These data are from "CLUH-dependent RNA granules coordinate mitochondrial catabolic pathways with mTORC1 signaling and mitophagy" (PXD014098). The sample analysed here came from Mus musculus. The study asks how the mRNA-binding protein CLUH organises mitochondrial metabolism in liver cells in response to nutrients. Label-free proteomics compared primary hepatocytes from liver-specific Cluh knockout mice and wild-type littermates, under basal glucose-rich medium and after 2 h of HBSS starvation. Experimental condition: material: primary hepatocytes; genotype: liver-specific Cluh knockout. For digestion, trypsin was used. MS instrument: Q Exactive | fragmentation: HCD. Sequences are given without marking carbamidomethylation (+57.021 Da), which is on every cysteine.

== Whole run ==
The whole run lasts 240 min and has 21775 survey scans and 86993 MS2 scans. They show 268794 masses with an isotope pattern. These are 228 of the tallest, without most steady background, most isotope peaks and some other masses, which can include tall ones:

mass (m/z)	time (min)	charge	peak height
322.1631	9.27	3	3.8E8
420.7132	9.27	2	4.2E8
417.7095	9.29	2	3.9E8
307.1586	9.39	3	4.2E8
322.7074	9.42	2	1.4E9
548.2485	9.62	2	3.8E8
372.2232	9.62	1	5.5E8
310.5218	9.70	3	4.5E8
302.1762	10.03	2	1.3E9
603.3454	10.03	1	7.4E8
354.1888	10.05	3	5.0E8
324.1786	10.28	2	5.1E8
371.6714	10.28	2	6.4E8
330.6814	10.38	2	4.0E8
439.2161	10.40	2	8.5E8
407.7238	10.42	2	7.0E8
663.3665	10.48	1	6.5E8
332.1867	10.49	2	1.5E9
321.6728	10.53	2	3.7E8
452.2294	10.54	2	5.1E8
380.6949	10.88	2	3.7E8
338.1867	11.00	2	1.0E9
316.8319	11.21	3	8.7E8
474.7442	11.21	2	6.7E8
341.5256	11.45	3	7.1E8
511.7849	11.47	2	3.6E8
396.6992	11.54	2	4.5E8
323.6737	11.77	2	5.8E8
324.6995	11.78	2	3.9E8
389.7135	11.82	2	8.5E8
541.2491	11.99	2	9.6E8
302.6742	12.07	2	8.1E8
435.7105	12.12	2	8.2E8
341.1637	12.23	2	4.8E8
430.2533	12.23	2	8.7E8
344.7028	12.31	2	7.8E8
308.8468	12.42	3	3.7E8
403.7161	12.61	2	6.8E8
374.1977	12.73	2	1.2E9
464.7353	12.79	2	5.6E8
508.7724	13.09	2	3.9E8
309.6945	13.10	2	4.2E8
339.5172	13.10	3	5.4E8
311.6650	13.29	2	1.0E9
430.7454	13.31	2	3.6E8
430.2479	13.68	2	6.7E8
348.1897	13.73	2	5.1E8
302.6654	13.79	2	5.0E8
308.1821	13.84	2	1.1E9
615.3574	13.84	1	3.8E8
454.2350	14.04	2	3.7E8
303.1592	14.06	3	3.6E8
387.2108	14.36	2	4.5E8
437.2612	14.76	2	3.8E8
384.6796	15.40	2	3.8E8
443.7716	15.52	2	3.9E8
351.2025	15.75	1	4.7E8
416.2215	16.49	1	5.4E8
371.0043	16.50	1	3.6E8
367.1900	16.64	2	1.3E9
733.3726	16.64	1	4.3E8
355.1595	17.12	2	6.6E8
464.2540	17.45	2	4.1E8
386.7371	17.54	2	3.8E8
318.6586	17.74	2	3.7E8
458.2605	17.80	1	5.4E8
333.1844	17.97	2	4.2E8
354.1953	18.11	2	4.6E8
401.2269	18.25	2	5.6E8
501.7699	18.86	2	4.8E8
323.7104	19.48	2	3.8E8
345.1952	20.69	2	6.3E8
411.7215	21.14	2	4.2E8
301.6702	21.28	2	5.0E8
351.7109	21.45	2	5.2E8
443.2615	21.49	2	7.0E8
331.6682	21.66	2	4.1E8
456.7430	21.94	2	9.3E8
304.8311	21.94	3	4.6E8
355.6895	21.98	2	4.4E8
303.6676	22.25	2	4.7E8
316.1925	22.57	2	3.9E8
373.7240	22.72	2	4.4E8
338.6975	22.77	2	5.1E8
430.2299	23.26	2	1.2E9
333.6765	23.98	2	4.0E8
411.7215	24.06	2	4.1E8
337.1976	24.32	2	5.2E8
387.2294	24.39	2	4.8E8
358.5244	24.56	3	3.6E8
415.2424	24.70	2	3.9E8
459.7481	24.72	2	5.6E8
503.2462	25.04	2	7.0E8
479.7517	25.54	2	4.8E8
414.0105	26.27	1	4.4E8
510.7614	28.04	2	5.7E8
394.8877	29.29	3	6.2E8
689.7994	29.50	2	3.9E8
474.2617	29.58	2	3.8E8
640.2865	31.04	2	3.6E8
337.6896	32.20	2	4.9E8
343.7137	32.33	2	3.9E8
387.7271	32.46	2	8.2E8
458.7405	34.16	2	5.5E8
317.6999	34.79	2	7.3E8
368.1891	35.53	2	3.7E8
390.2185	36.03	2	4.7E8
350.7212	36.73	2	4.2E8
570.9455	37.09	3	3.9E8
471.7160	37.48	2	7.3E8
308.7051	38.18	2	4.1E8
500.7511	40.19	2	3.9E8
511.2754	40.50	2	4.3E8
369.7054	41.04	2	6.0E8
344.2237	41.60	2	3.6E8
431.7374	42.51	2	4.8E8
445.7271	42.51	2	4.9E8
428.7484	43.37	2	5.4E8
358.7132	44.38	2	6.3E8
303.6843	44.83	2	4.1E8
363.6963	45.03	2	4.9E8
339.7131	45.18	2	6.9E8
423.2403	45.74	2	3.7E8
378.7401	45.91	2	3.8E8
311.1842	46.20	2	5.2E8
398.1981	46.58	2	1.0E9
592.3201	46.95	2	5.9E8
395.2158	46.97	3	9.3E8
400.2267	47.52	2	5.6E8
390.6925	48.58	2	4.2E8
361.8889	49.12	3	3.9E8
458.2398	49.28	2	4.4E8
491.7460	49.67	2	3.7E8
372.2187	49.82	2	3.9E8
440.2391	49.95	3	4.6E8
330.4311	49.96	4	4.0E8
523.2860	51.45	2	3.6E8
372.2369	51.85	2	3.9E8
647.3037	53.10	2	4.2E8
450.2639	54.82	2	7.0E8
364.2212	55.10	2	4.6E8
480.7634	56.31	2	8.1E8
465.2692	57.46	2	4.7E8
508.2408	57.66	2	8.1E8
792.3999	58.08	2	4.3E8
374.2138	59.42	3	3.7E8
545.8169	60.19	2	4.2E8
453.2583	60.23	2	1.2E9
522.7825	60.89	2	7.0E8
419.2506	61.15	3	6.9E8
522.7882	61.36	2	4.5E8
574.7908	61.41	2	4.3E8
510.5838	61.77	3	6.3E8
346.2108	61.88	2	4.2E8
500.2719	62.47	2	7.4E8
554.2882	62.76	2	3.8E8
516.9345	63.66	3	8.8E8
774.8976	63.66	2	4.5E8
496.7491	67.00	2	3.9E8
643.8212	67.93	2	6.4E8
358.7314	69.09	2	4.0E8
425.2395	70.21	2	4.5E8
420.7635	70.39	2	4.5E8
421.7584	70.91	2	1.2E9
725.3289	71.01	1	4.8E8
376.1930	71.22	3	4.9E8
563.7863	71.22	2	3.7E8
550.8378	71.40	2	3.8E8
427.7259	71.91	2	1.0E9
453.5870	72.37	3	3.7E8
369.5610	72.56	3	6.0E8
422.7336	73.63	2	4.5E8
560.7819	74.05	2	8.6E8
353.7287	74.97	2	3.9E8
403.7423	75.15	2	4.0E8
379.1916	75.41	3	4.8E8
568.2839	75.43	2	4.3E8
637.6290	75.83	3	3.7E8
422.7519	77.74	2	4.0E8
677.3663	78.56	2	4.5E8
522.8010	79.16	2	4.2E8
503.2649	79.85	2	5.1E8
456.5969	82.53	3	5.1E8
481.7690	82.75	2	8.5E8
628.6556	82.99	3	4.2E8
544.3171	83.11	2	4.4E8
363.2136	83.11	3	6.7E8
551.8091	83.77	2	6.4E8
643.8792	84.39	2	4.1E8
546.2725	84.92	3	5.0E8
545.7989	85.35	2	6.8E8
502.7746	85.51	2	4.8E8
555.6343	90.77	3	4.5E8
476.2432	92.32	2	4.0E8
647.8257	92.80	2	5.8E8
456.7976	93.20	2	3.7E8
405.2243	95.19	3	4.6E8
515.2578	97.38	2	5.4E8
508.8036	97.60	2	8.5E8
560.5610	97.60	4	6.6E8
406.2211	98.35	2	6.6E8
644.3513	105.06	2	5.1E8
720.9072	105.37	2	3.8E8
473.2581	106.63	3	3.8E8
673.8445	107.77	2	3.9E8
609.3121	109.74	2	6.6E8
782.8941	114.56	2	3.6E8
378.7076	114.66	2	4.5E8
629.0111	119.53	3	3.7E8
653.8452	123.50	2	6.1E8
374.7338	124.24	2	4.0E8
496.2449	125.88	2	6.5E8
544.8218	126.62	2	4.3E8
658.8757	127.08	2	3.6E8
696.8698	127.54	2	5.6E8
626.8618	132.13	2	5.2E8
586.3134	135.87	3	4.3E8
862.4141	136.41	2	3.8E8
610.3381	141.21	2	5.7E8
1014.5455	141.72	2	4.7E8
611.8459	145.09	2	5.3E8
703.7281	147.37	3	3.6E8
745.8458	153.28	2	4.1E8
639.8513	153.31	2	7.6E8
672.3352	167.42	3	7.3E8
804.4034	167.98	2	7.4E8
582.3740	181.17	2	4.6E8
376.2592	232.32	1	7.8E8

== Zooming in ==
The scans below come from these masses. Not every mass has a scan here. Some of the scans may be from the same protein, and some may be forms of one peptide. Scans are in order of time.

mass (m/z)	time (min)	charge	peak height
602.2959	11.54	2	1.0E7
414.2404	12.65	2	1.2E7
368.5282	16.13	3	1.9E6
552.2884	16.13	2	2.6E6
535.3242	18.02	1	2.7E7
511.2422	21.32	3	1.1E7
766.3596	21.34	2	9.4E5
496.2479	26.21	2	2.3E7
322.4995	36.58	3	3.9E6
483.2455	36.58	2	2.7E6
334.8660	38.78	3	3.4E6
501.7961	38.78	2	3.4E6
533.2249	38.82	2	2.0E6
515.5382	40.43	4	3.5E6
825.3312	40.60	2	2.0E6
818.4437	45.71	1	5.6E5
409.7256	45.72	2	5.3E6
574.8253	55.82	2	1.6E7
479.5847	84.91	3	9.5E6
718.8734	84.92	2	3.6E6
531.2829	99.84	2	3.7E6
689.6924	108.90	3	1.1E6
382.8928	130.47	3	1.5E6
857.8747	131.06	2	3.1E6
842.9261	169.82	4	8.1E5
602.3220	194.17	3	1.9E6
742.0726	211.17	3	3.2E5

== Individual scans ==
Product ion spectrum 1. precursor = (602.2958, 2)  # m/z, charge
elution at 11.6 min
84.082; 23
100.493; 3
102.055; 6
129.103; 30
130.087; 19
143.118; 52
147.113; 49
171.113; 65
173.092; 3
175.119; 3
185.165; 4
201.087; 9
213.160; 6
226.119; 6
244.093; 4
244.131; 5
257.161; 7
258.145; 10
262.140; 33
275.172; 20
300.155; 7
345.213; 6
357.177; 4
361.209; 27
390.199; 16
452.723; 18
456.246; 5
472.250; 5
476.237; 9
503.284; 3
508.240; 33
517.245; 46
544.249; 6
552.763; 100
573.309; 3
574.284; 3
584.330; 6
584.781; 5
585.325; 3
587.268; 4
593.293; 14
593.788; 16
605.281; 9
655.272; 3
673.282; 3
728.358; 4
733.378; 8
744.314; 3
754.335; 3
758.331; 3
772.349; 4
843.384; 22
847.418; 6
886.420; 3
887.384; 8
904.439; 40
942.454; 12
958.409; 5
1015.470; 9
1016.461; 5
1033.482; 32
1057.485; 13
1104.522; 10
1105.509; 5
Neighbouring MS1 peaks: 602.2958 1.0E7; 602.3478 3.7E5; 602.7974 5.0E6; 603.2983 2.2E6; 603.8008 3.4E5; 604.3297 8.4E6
Ions assigned: no ion series assigned
Peptide candidates: unknown

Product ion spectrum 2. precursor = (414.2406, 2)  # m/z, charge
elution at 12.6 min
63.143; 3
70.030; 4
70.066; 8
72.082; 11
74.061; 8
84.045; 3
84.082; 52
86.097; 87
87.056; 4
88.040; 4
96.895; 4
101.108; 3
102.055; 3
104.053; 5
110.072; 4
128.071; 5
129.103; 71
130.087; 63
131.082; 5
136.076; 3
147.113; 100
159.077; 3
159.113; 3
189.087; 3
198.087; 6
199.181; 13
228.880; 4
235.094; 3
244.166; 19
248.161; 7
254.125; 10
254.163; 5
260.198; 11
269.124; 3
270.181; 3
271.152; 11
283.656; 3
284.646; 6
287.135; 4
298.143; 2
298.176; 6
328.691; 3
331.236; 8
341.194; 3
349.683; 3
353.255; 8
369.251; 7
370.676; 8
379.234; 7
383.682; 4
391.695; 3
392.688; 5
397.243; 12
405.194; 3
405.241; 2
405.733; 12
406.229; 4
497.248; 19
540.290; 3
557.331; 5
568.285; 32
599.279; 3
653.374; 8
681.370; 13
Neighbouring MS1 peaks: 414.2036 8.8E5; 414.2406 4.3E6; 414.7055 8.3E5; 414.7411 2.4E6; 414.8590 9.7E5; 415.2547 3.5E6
Ions assigned:
* 147.11 = y1
* 260.20 = y2
* 331.24 = y3
* 557.33 = y5
* 271.15 = b2
* 497.25 = b4
* 568.29 = b5
* 284.65 = b5^2+
* 681.37 = b6
* 129.10 = y1-18
* 130.09 = y1-17
* 254.13 = b2-17
* 87.06 = a1
* 540.29 = a5
* 653.37 = a6
* 405.73 = precursor-17^2+
* 254.16 = internal RP
* 298.14 = internal PEA
* 70.07 = immonium P
* 84.05 = immonium E-18
* 84.08 = immonium K-17
* 86.10 = immonium L/I
* 101.11 = immonium K
* 102.06 = immonium E
Peptide candidates:
- NRPEALK (prob. 0.90)

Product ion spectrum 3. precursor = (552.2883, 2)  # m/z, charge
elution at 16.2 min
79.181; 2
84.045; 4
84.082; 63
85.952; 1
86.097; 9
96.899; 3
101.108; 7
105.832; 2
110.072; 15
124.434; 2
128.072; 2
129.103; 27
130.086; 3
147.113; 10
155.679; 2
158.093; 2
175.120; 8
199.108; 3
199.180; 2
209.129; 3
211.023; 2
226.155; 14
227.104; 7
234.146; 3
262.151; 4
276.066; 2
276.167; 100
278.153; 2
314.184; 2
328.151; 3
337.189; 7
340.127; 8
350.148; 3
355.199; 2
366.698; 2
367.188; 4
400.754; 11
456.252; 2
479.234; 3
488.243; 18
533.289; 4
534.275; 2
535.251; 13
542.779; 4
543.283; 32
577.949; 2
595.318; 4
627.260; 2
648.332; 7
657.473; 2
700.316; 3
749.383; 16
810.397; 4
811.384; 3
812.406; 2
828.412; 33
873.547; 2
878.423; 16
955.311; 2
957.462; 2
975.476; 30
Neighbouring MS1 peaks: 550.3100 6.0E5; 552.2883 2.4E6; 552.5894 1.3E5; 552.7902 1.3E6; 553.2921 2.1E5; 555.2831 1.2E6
Ions assigned:
* 147.11 = y1
* 878.42 = y8
* 975.48 = y9
* 488.24 = y9^2+
* 226.16 = b2
* 700.32 = b7
* 828.41 = b8
* 957.46 = b9
* 479.23 = b9^2+
* 129.10 = y1-18
* 130.09 = y1-17
* 209.13 = b2-17
* 811.38 = b8-17
* 101.11 = a1
* 543.28 = precursor-18^2+
* 84.05 = immonium E-18
* 84.08 = immonium K-17
Peptide candidates:
- KPSNASDKEK (prob. 0.95)

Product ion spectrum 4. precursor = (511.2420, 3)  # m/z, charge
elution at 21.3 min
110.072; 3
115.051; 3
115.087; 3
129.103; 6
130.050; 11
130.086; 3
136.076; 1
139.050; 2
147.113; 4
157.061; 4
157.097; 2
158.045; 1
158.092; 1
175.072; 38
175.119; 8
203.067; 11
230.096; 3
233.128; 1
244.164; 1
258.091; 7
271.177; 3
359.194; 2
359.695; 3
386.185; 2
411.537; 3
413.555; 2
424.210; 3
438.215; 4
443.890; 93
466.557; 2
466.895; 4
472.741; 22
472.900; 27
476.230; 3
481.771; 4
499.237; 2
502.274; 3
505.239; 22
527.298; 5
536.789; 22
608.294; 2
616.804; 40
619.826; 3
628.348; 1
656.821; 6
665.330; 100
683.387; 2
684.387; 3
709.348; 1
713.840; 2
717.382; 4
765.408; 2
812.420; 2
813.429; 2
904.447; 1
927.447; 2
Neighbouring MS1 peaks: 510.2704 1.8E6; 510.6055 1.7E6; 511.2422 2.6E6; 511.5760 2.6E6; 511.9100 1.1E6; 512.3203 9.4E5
Ions assigned:
* 175.12 = y1
* 424.21 = y6^2+
* 472.74 = y7^2+
* 536.79 = y8^2+
* 616.80 = y9^2+
* 411.54 = y9^3+
* 665.33 = y10^2+
* 443.89 = y10^3+
* 472.90 = y11^3+
* 203.07 = b2
* 158.09 = y1-17
* 271.18 = y2-17
* 927.45 = y7-17
* 608.29 = y9-17^2+
* 656.82 = y10-17^2+
* 175.07 = a2
* 505.24 = precursor-18^3+
* 230.10 = internal PC-28
* 258.09 = internal PC
* 386.19 = internal PCK
Peptide candidates:
- DSPCKPRENCLR (prob. 0.99)

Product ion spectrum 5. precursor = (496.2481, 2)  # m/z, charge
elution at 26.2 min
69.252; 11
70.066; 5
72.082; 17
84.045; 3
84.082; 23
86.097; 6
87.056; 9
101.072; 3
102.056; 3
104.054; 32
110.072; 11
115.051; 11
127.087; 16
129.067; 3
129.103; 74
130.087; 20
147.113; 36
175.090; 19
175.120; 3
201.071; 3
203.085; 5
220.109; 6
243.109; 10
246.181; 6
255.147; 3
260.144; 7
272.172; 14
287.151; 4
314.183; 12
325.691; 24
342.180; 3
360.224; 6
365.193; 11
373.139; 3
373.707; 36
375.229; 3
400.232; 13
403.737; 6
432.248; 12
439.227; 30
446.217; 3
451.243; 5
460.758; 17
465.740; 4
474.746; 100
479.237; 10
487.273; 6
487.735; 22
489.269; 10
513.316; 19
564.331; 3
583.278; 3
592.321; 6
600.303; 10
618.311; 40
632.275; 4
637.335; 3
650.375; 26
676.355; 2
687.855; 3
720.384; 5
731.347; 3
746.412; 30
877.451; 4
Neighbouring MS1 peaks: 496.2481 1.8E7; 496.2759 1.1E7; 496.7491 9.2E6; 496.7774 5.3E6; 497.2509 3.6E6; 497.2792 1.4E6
Ions assigned:
* 147.11 = y1
* 375.23 = y3
* 489.27 = y4
* 129.10 = y1-18
* 130.09 = y1-17
* 243.11 = b4-18^2+
* 487.74 = precursor-17^2+
* 84.05 = immonium E-18
* 84.08 = immonium K-17
* 86.10 = immonium L/I
* 87.06 = immonium N
* 102.06 = immonium E
* 104.05 = immonium M
Peptide candidates:
- KEMNNLDK (prob. 0.60)
- something else (prob. 0.40)

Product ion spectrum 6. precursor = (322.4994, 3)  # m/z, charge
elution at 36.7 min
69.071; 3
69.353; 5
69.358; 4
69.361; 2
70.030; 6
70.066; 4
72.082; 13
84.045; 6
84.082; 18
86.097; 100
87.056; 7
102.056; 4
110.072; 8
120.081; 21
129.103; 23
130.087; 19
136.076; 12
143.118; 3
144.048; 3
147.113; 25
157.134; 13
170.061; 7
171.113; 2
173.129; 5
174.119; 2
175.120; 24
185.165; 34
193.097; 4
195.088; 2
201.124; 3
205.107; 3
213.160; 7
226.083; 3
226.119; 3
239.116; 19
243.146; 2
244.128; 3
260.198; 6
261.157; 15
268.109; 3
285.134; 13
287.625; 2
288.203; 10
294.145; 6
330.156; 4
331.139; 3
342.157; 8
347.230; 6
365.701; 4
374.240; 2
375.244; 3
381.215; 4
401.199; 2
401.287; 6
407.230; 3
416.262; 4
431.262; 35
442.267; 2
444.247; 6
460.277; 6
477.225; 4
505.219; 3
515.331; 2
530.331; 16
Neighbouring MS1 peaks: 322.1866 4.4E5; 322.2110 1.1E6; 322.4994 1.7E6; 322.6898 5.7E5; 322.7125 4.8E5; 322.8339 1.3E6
Ions assigned:
* 147.11 = y1
* 260.20 = y2
* 347.23 = y3
* 174.12 = y3^2+
* 285.13 = b2
* 342.16 = b3
* 505.22 = b4
* 129.10 = y1-18
* 130.09 = y1-17
* 444.25 = y4-17
* 401.20 = y7-17^2+
* 477.23 = a4
* 84.08 = immonium K-17
* 86.10 = immonium L/I
* 87.06 = immonium N
* 110.07 = immonium H
* 120.08 = immonium F
* 136.08 = immonium Y
Peptide candidates:
- FHGYNSLK (prob. 0.99)

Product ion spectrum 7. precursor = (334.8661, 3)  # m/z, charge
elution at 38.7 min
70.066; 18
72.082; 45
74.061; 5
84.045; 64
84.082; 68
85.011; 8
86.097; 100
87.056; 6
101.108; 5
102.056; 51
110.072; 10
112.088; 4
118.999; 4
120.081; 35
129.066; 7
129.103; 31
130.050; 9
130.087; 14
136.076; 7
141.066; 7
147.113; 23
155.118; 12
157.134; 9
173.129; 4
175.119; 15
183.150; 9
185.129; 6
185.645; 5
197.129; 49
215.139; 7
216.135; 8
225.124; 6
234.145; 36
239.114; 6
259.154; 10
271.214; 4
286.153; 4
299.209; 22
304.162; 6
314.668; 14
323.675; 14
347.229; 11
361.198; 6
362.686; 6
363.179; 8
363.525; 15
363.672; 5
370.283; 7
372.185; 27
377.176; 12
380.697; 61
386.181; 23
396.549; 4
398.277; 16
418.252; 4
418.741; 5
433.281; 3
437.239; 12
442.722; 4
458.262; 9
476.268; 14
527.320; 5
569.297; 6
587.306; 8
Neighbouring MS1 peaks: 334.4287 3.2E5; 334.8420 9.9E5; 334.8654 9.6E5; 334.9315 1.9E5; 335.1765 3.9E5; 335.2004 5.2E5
Ions assigned:
* 147.11 = y1
* 74.06 = y1^2+
* 234.15 = y2
* 347.23 = y3
* 476.27 = y4
* 299.21 = b3
* 398.28 = b4
* 527.32 = b5
* 129.10 = y1-18
* 130.09 = y1-17
* 216.14 = y2-18
* 458.26 = y4-18
* 587.31 = y5-18
* 101.11 = a1
* 271.21 = a3
* 370.28 = a4
* 72.08 = immonium V
* 84.05 = immonium E-18
* 84.08 = immonium K-17
* 86.10 = immonium L/I
* 102.06 = immonium E
Peptide candidates:
- KVAVEELSK (prob. 0.99)

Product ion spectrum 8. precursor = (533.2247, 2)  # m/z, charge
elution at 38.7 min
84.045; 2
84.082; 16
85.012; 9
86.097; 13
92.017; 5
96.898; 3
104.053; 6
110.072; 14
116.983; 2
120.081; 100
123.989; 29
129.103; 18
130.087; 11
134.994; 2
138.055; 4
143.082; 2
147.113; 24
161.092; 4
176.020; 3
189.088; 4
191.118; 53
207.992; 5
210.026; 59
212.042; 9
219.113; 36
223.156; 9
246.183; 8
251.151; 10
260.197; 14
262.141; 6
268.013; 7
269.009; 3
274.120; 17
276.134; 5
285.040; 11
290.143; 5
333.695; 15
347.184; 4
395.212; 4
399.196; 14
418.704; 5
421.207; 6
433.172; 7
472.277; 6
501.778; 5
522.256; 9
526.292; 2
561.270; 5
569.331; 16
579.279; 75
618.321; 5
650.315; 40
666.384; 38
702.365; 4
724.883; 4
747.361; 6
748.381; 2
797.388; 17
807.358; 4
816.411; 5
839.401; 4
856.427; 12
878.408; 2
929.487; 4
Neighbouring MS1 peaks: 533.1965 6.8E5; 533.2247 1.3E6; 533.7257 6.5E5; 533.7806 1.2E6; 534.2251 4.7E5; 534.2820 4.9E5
Ions assigned: no ion series assigned
Peptide candidates: unknown

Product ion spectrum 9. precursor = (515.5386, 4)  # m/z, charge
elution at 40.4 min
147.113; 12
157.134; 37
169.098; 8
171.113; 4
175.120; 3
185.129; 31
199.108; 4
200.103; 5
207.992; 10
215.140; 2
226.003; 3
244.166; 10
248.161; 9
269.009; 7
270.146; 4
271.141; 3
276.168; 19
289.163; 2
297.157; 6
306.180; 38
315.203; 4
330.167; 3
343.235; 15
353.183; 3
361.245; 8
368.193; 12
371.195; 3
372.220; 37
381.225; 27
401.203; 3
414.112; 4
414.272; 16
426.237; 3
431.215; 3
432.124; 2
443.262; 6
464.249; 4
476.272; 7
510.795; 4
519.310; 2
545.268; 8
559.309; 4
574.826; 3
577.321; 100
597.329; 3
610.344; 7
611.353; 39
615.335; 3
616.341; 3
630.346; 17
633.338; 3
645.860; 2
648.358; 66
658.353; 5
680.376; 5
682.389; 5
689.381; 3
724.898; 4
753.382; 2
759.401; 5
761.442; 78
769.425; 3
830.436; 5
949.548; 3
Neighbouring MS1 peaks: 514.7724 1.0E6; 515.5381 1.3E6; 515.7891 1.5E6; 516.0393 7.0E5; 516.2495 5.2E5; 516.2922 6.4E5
Ions assigned: no ion series assigned
Peptide candidates: unassigned

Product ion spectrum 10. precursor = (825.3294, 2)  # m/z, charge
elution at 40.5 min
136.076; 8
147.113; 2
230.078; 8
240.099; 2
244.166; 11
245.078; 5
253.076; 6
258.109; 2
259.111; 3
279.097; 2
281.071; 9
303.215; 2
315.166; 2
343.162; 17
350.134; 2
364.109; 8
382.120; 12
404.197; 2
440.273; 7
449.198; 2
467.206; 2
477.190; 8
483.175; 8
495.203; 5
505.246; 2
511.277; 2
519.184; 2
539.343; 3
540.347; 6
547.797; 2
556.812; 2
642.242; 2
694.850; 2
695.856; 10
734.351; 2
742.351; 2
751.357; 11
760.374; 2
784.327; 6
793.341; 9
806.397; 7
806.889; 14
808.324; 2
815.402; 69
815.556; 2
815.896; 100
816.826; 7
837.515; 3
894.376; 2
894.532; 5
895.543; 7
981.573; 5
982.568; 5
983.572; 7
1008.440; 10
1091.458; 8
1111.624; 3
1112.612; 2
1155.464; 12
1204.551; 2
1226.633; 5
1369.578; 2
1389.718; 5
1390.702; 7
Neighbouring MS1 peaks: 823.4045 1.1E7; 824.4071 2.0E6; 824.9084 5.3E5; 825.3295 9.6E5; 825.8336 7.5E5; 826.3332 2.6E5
Ions assigned: no ion series assigned
Peptide candidates: unassigned

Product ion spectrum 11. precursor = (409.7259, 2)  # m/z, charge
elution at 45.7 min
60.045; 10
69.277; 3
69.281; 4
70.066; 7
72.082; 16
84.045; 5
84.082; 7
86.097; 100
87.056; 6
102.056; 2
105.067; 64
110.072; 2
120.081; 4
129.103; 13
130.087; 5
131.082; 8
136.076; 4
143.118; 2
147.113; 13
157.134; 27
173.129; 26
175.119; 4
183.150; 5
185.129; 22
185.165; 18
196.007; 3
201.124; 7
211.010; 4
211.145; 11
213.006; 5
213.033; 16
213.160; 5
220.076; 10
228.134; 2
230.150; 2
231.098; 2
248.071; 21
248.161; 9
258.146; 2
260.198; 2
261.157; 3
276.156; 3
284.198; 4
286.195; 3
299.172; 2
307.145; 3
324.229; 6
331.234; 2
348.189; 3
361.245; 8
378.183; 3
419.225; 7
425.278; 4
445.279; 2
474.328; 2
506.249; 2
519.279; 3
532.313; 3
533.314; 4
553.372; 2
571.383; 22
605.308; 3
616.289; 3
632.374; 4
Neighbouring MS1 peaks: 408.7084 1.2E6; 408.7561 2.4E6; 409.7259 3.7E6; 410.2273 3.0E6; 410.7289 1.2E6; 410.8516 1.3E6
Ions assigned:
* 147.11 = y1
* 248.16 = y2
* 361.25 = y3
* 474.33 = y4
* 571.38 = y5
* 286.20 = y5^2+
* 248.07 = b2
* 129.10 = y1-18
* 130.09 = y1-17
* 230.15 = y2-18
* 553.37 = y5-18
* 60.05 = a1
* 220.08 = a2
* 324.23 = internal PLL
* 425.28 = internal PLLT
* 70.07 = immonium P
* 84.08 = immonium K-17
* 86.10 = immonium L/I
Peptide candidates:
- SCPLLTK (prob. 0.99)
Probable co-eluting peptide: LAVIASNK [z=2] - b2 185.13, y2 261.16, b3 284.20, y3 348.19, y4 419.23, y5 532.31

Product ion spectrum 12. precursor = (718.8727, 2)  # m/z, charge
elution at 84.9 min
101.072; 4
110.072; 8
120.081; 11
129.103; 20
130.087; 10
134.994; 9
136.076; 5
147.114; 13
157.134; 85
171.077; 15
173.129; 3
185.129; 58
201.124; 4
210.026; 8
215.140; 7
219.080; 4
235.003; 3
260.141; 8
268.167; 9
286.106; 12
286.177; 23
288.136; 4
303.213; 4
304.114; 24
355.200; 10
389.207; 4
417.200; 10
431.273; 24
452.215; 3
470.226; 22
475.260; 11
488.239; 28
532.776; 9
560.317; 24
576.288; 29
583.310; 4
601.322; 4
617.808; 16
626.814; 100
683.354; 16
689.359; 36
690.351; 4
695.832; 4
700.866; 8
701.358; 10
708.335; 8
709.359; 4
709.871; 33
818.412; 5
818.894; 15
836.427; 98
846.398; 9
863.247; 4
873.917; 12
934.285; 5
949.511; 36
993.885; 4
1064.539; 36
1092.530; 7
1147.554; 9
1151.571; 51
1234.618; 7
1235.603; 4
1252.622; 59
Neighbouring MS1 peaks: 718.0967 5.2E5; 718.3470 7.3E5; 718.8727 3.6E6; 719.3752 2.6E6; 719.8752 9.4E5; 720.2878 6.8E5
Ions assigned:
* 147.11 = y1
* 303.21 = y2
* 431.27 = y3
* 560.32 = y4
* 689.36 = y5
* 836.43 = y6
* 949.51 = y7
* 475.26 = y7^2+
* 1064.54 = y8
* 532.78 = y8^2+
* 1151.57 = y9
* 576.29 = y9^2+
* 1252.62 = y10
* 626.81 = y10^2+
* 683.35 = y11^2+
* 185.13 = b2
* 286.18 = b3
* 488.24 = b5
* 601.32 = b6
* 129.10 = y1-18
* 130.09 = y1-17
* 818.41 = y6-18
* 1234.62 = y10-18
* 1235.60 = y10-17
* 617.81 = y10-18^2+
* 268.17 = b3-18
* 355.20 = b4-18
* 470.23 = b5-18
* 583.31 = b6-18
* 157.13 = a2
* 709.87 = precursor-18^2+
* 215.14 = internal LT
* 286.11 = internal TSD-18
* 304.11 = internal TSD
* 417.20 = internal LTSD
* 101.07 = immonium Q
* 120.08 = immonium F
Peptide candidates:
- ALTSDIFEEQRK (prob. 0.99)

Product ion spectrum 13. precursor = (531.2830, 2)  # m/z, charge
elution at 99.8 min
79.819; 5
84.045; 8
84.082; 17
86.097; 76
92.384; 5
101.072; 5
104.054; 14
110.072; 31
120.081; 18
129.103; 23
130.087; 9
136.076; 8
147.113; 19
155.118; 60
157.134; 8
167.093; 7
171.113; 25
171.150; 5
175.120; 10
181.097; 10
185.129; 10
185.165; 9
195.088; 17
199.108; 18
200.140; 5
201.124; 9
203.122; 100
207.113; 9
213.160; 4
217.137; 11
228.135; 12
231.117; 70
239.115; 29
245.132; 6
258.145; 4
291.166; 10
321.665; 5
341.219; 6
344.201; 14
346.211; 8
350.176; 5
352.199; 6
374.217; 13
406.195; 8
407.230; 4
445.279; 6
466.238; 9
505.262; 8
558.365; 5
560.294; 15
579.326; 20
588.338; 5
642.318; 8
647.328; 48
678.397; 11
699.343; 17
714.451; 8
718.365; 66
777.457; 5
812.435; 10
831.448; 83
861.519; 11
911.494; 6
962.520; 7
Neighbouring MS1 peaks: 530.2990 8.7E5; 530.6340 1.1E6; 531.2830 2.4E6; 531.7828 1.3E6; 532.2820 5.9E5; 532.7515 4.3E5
Ions assigned:
* 175.12 = y1
* 374.22 = y3
* 560.29 = y4
* 647.33 = y5
* 718.37 = y6
* 831.45 = y7
* 231.12 = b2
* 344.20 = b3
* 203.12 = a2
* 157.13 = internal LA-28
* 185.13 = internal LA
* 217.14 = internal ML-28
* 245.13 = internal ML
* 84.05 = immonium Q-17
* 86.10 = immonium L/I
* 101.07 = immonium Q
* 104.05 = immonium M
Peptide candidates:
- VMLASWAQR (prob. 0.99)

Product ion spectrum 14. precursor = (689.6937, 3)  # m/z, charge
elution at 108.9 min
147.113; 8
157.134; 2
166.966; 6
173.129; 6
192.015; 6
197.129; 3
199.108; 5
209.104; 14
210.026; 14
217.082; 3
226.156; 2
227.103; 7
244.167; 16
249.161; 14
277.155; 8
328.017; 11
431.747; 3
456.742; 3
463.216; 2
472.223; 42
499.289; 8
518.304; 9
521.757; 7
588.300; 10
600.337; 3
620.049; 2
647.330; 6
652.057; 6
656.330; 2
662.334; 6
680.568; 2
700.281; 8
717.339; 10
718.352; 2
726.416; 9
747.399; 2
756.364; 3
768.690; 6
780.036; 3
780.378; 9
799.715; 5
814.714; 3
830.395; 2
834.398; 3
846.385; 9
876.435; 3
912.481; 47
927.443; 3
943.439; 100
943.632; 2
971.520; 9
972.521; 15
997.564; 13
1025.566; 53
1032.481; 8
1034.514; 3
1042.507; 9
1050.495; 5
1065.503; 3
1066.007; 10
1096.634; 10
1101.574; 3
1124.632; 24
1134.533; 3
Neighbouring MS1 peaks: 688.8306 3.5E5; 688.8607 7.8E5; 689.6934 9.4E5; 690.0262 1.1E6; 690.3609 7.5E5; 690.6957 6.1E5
Ions assigned:
* 147.11 = y1
* 244.17 = y2
* 588.30 = y6
* 717.34 = y7
* 846.39 = y8
* 943.44 = y9
* 472.22 = y9^2+
* 1042.51 = y10
* 521.76 = y10^2+
* 726.42 = b6
* 912.48 = b8
* 456.74 = b8^2+
* 1025.57 = b9
* 1124.63 = b10
* 226.16 = y2-18
* 463.22 = y9-18^2+
* 997.56 = a9
* 1096.63 = a10
* 197.13 = internal VP
* 199.11 = internal PE-28
* 227.10 = internal PE
Peptide candidates:
- VRELIDEGIVPEEGGTEPK (prob. 0.99)

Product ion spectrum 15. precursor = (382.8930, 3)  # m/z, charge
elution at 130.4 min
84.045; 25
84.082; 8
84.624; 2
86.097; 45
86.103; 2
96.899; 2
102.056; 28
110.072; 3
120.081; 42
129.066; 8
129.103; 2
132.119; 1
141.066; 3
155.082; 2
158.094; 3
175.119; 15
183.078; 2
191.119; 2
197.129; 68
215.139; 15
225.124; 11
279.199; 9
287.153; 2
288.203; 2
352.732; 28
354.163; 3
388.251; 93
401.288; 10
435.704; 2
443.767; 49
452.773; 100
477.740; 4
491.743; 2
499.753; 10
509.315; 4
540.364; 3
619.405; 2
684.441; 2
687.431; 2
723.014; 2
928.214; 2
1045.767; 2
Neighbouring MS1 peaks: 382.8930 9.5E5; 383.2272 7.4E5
Ions assigned:
* 175.12 = y1
* 288.20 = y2
* 401.29 = y3
* 279.20 = y4^2+
* 352.73 = y5^2+
* 388.25 = y6^2+
* 452.77 = y7^2+
* 509.32 = y8^2+
* 158.09 = y1-17
* 540.36 = y4-17
* 687.43 = y5-17
* 443.77 = y7-18^2+
* 225.12 = b2-18
* 354.16 = b3-18
* 102.06 = a1
* 215.14 = a2
* 84.05 = immonium E-18
* 86.10 = immonium L/I
* 120.08 = immonium F
Peptide candidates:
- ELEAFRLLR (prob. 0.99)

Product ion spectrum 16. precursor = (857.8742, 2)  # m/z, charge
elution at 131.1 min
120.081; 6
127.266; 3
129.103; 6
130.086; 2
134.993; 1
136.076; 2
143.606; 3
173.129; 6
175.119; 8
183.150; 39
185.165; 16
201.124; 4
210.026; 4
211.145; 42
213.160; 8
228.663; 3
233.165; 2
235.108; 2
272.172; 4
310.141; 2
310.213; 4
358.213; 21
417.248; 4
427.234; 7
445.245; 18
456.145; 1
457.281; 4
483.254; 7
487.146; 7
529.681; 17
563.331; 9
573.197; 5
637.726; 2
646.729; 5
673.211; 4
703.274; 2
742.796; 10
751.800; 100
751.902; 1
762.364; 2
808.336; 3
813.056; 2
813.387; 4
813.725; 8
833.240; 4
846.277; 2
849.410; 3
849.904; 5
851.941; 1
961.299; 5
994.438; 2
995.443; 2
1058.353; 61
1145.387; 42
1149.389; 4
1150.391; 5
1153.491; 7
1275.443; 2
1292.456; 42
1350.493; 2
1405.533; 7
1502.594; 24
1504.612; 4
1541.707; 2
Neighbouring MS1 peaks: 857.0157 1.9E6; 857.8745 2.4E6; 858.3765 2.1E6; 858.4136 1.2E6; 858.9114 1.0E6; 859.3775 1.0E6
Ions assigned: no ion series assigned
Peptide candidates: not identified

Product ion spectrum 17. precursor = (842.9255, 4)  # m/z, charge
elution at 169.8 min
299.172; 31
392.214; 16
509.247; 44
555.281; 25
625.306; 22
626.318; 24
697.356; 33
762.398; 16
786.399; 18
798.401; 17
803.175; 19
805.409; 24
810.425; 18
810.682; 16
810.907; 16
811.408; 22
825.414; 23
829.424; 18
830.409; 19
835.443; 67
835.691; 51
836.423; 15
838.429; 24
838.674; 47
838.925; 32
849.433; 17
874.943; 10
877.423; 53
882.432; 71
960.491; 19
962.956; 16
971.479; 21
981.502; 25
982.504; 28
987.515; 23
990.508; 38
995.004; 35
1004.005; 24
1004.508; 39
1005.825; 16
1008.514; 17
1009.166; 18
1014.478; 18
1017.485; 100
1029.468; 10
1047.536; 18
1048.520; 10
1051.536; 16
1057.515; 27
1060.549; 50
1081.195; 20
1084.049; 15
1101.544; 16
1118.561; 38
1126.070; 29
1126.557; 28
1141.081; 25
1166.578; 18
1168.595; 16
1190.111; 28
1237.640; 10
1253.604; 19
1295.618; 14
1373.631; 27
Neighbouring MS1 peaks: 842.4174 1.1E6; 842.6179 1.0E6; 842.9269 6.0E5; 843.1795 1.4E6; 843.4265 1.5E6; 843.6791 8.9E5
Ions assigned:
* 762.40 = y6
* 877.42 = y7
* 990.51 = y8
* 1118.56 = y9
* 625.31 = y10^2+
* 811.41 = y14^2+
* 1005.83 = y26^3+
* 1048.52 = y27^3+
* 810.91 = y28^4+
* 798.40 = b7
* 1014.48 = b9
* 960.49 = b17^2+
* 1004.01 = b18^2+
* 1060.55 = b19^2+
* 1126.07 = b20^2+
* 1101.54 = y9-17
* 555.28 = b10-18^2+
* 995.00 = b18-18^2+
* 1051.54 = b19-18^2+
* 1237.64 = b22-18^2+
* 838.43 = precursor-18^4+
* 838.67 = precursor-17^4+
* 838.93 = precursor-17^4+ iso1
* 1004.51 = b18^2+ iso1
Peptide candidates:
- KPQSLEDTDLSRLYTATSLMQIDDNVMRK (prob. 0.90)

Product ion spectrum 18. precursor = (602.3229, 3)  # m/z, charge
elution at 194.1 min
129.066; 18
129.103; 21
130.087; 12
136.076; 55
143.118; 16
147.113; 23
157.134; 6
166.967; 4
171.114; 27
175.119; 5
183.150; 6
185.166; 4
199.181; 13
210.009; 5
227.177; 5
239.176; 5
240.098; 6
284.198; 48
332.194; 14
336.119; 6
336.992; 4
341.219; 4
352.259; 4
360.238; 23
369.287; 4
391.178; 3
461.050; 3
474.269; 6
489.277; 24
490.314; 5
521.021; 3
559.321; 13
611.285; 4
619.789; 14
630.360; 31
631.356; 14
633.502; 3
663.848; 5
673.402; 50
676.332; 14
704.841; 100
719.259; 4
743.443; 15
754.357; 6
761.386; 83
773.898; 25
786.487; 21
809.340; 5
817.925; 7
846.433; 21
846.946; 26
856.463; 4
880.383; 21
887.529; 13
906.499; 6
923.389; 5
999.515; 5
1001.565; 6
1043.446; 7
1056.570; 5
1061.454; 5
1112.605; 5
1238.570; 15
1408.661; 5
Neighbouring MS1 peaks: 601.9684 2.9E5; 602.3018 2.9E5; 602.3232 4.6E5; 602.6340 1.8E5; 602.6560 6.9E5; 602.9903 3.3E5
Ions assigned: no ion series assigned
Peptide candidates: unassigned

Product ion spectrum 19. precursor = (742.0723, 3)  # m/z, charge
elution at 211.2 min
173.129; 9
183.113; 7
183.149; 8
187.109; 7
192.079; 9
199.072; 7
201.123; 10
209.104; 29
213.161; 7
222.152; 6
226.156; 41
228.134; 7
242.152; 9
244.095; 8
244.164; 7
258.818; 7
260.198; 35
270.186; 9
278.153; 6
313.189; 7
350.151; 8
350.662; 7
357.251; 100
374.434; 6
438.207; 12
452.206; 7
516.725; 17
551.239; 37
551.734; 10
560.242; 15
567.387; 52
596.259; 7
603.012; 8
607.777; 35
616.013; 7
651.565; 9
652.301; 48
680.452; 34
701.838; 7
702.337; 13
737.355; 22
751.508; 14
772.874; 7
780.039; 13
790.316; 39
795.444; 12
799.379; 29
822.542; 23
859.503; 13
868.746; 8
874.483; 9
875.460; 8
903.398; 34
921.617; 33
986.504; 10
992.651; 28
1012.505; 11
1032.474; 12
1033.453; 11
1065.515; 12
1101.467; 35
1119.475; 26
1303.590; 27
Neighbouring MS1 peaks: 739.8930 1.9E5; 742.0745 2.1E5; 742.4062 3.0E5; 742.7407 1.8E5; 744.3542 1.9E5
Ions assigned:
* 260.20 = y2
* 357.25 = y3
* 567.39 = y5
* 751.51 = y7
* 822.54 = y8
* 921.62 = y9
* 992.65 = y10
* 790.32 = b7
* 903.40 = b8
* 452.21 = b8^2+
* 516.73 = b9^2+
* 1119.48 = b10
* 560.24 = b10^2+
* 1303.59 = b12
* 652.30 = b12^2+
* 701.84 = b13^2+
* 737.36 = b14^2+
* 772.87 = b15^2+
* 1101.47 = b10-18
* 551.24 = b10-18^2+
* 607.78 = b11-18^2+
* 173.13 = internal SI-28
* 183.11 = internal SI-18
* 201.12 = internal SI
* 226.16 = internal PK
* 242.15 = internal AVA
* 313.19 = internal AVAA
Peptide candidates:
- RGTDECAIESIAVAAIPIPKL (prob. 0.99)

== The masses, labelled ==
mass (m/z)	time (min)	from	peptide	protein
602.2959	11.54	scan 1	unknown	-
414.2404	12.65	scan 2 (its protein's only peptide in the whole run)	NRPEALK	Msrb1 (rests on one peptide)
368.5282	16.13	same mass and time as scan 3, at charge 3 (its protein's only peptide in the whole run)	KPSNASDKEK	Samsn1 (rests on one peptide)
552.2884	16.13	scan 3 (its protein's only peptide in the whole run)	KPSNASDKEK	Samsn1 (rests on one peptide)
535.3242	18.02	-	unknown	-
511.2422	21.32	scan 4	DSPCKPRENCLR	Ctsc
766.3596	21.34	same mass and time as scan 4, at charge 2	DSPCKPRENCLR	Ctsc
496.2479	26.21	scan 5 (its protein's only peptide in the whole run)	KEMNNLDK (uncertain)	S100a2, if the peptide is right (rests on one peptide)
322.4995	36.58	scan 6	FHGYNSLK	Abhd2
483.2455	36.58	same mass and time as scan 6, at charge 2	FHGYNSLK	Abhd2
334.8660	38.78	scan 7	KVAVEELSK	Nqo2
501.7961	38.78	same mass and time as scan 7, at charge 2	KVAVEELSK	Nqo2
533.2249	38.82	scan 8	unknown	-
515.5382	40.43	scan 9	unknown	-
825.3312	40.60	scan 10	unknown	-
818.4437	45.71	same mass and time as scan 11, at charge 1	SCPLLTK	Abhd2
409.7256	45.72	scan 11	SCPLLTK	Abhd2
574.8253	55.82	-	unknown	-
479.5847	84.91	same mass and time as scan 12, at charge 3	ALTSDIFEEQRK	Nqo2
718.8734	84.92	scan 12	ALTSDIFEEQRK	Nqo2
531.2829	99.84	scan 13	VMLASWAQR	Nqo2
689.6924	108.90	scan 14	VRELIDEGIVPEEGGTEPK	Zc3hc1
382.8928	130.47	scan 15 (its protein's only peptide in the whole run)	ELEAFRLLR	Tefm (rests on one peptide)
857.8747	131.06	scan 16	unknown	-
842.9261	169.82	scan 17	KPQSLEDTDLSRLYTATSLMQIDDNVMRK	Abhd2
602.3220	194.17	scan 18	unknown	-
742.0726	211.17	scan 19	RGTDECAIESIAVAAIPIPKL	Ctsc

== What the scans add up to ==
- Scans 4 and 19: 2 peptides of Dipeptidyl peptidase 1 (Ctsc, P97821). These scans cover residues 327-338 and 442-462 of its 462 residues.
- Scans 6, 11 and 17: 3 peptides of Monoacylglycerol lipase ABHD2 (Abhd2, Q9QXM0). These scans cover residues 58-64 and 282-318 of its 425 residues.
- Scans 7, 12 and 13: 3 peptides of Ribosyldihydronicotinamide dehydrogenase [quinone] (Nqo2, Q9JI75). These scans cover residues 24-32, 80-91 and 203-211 of its 231 residues.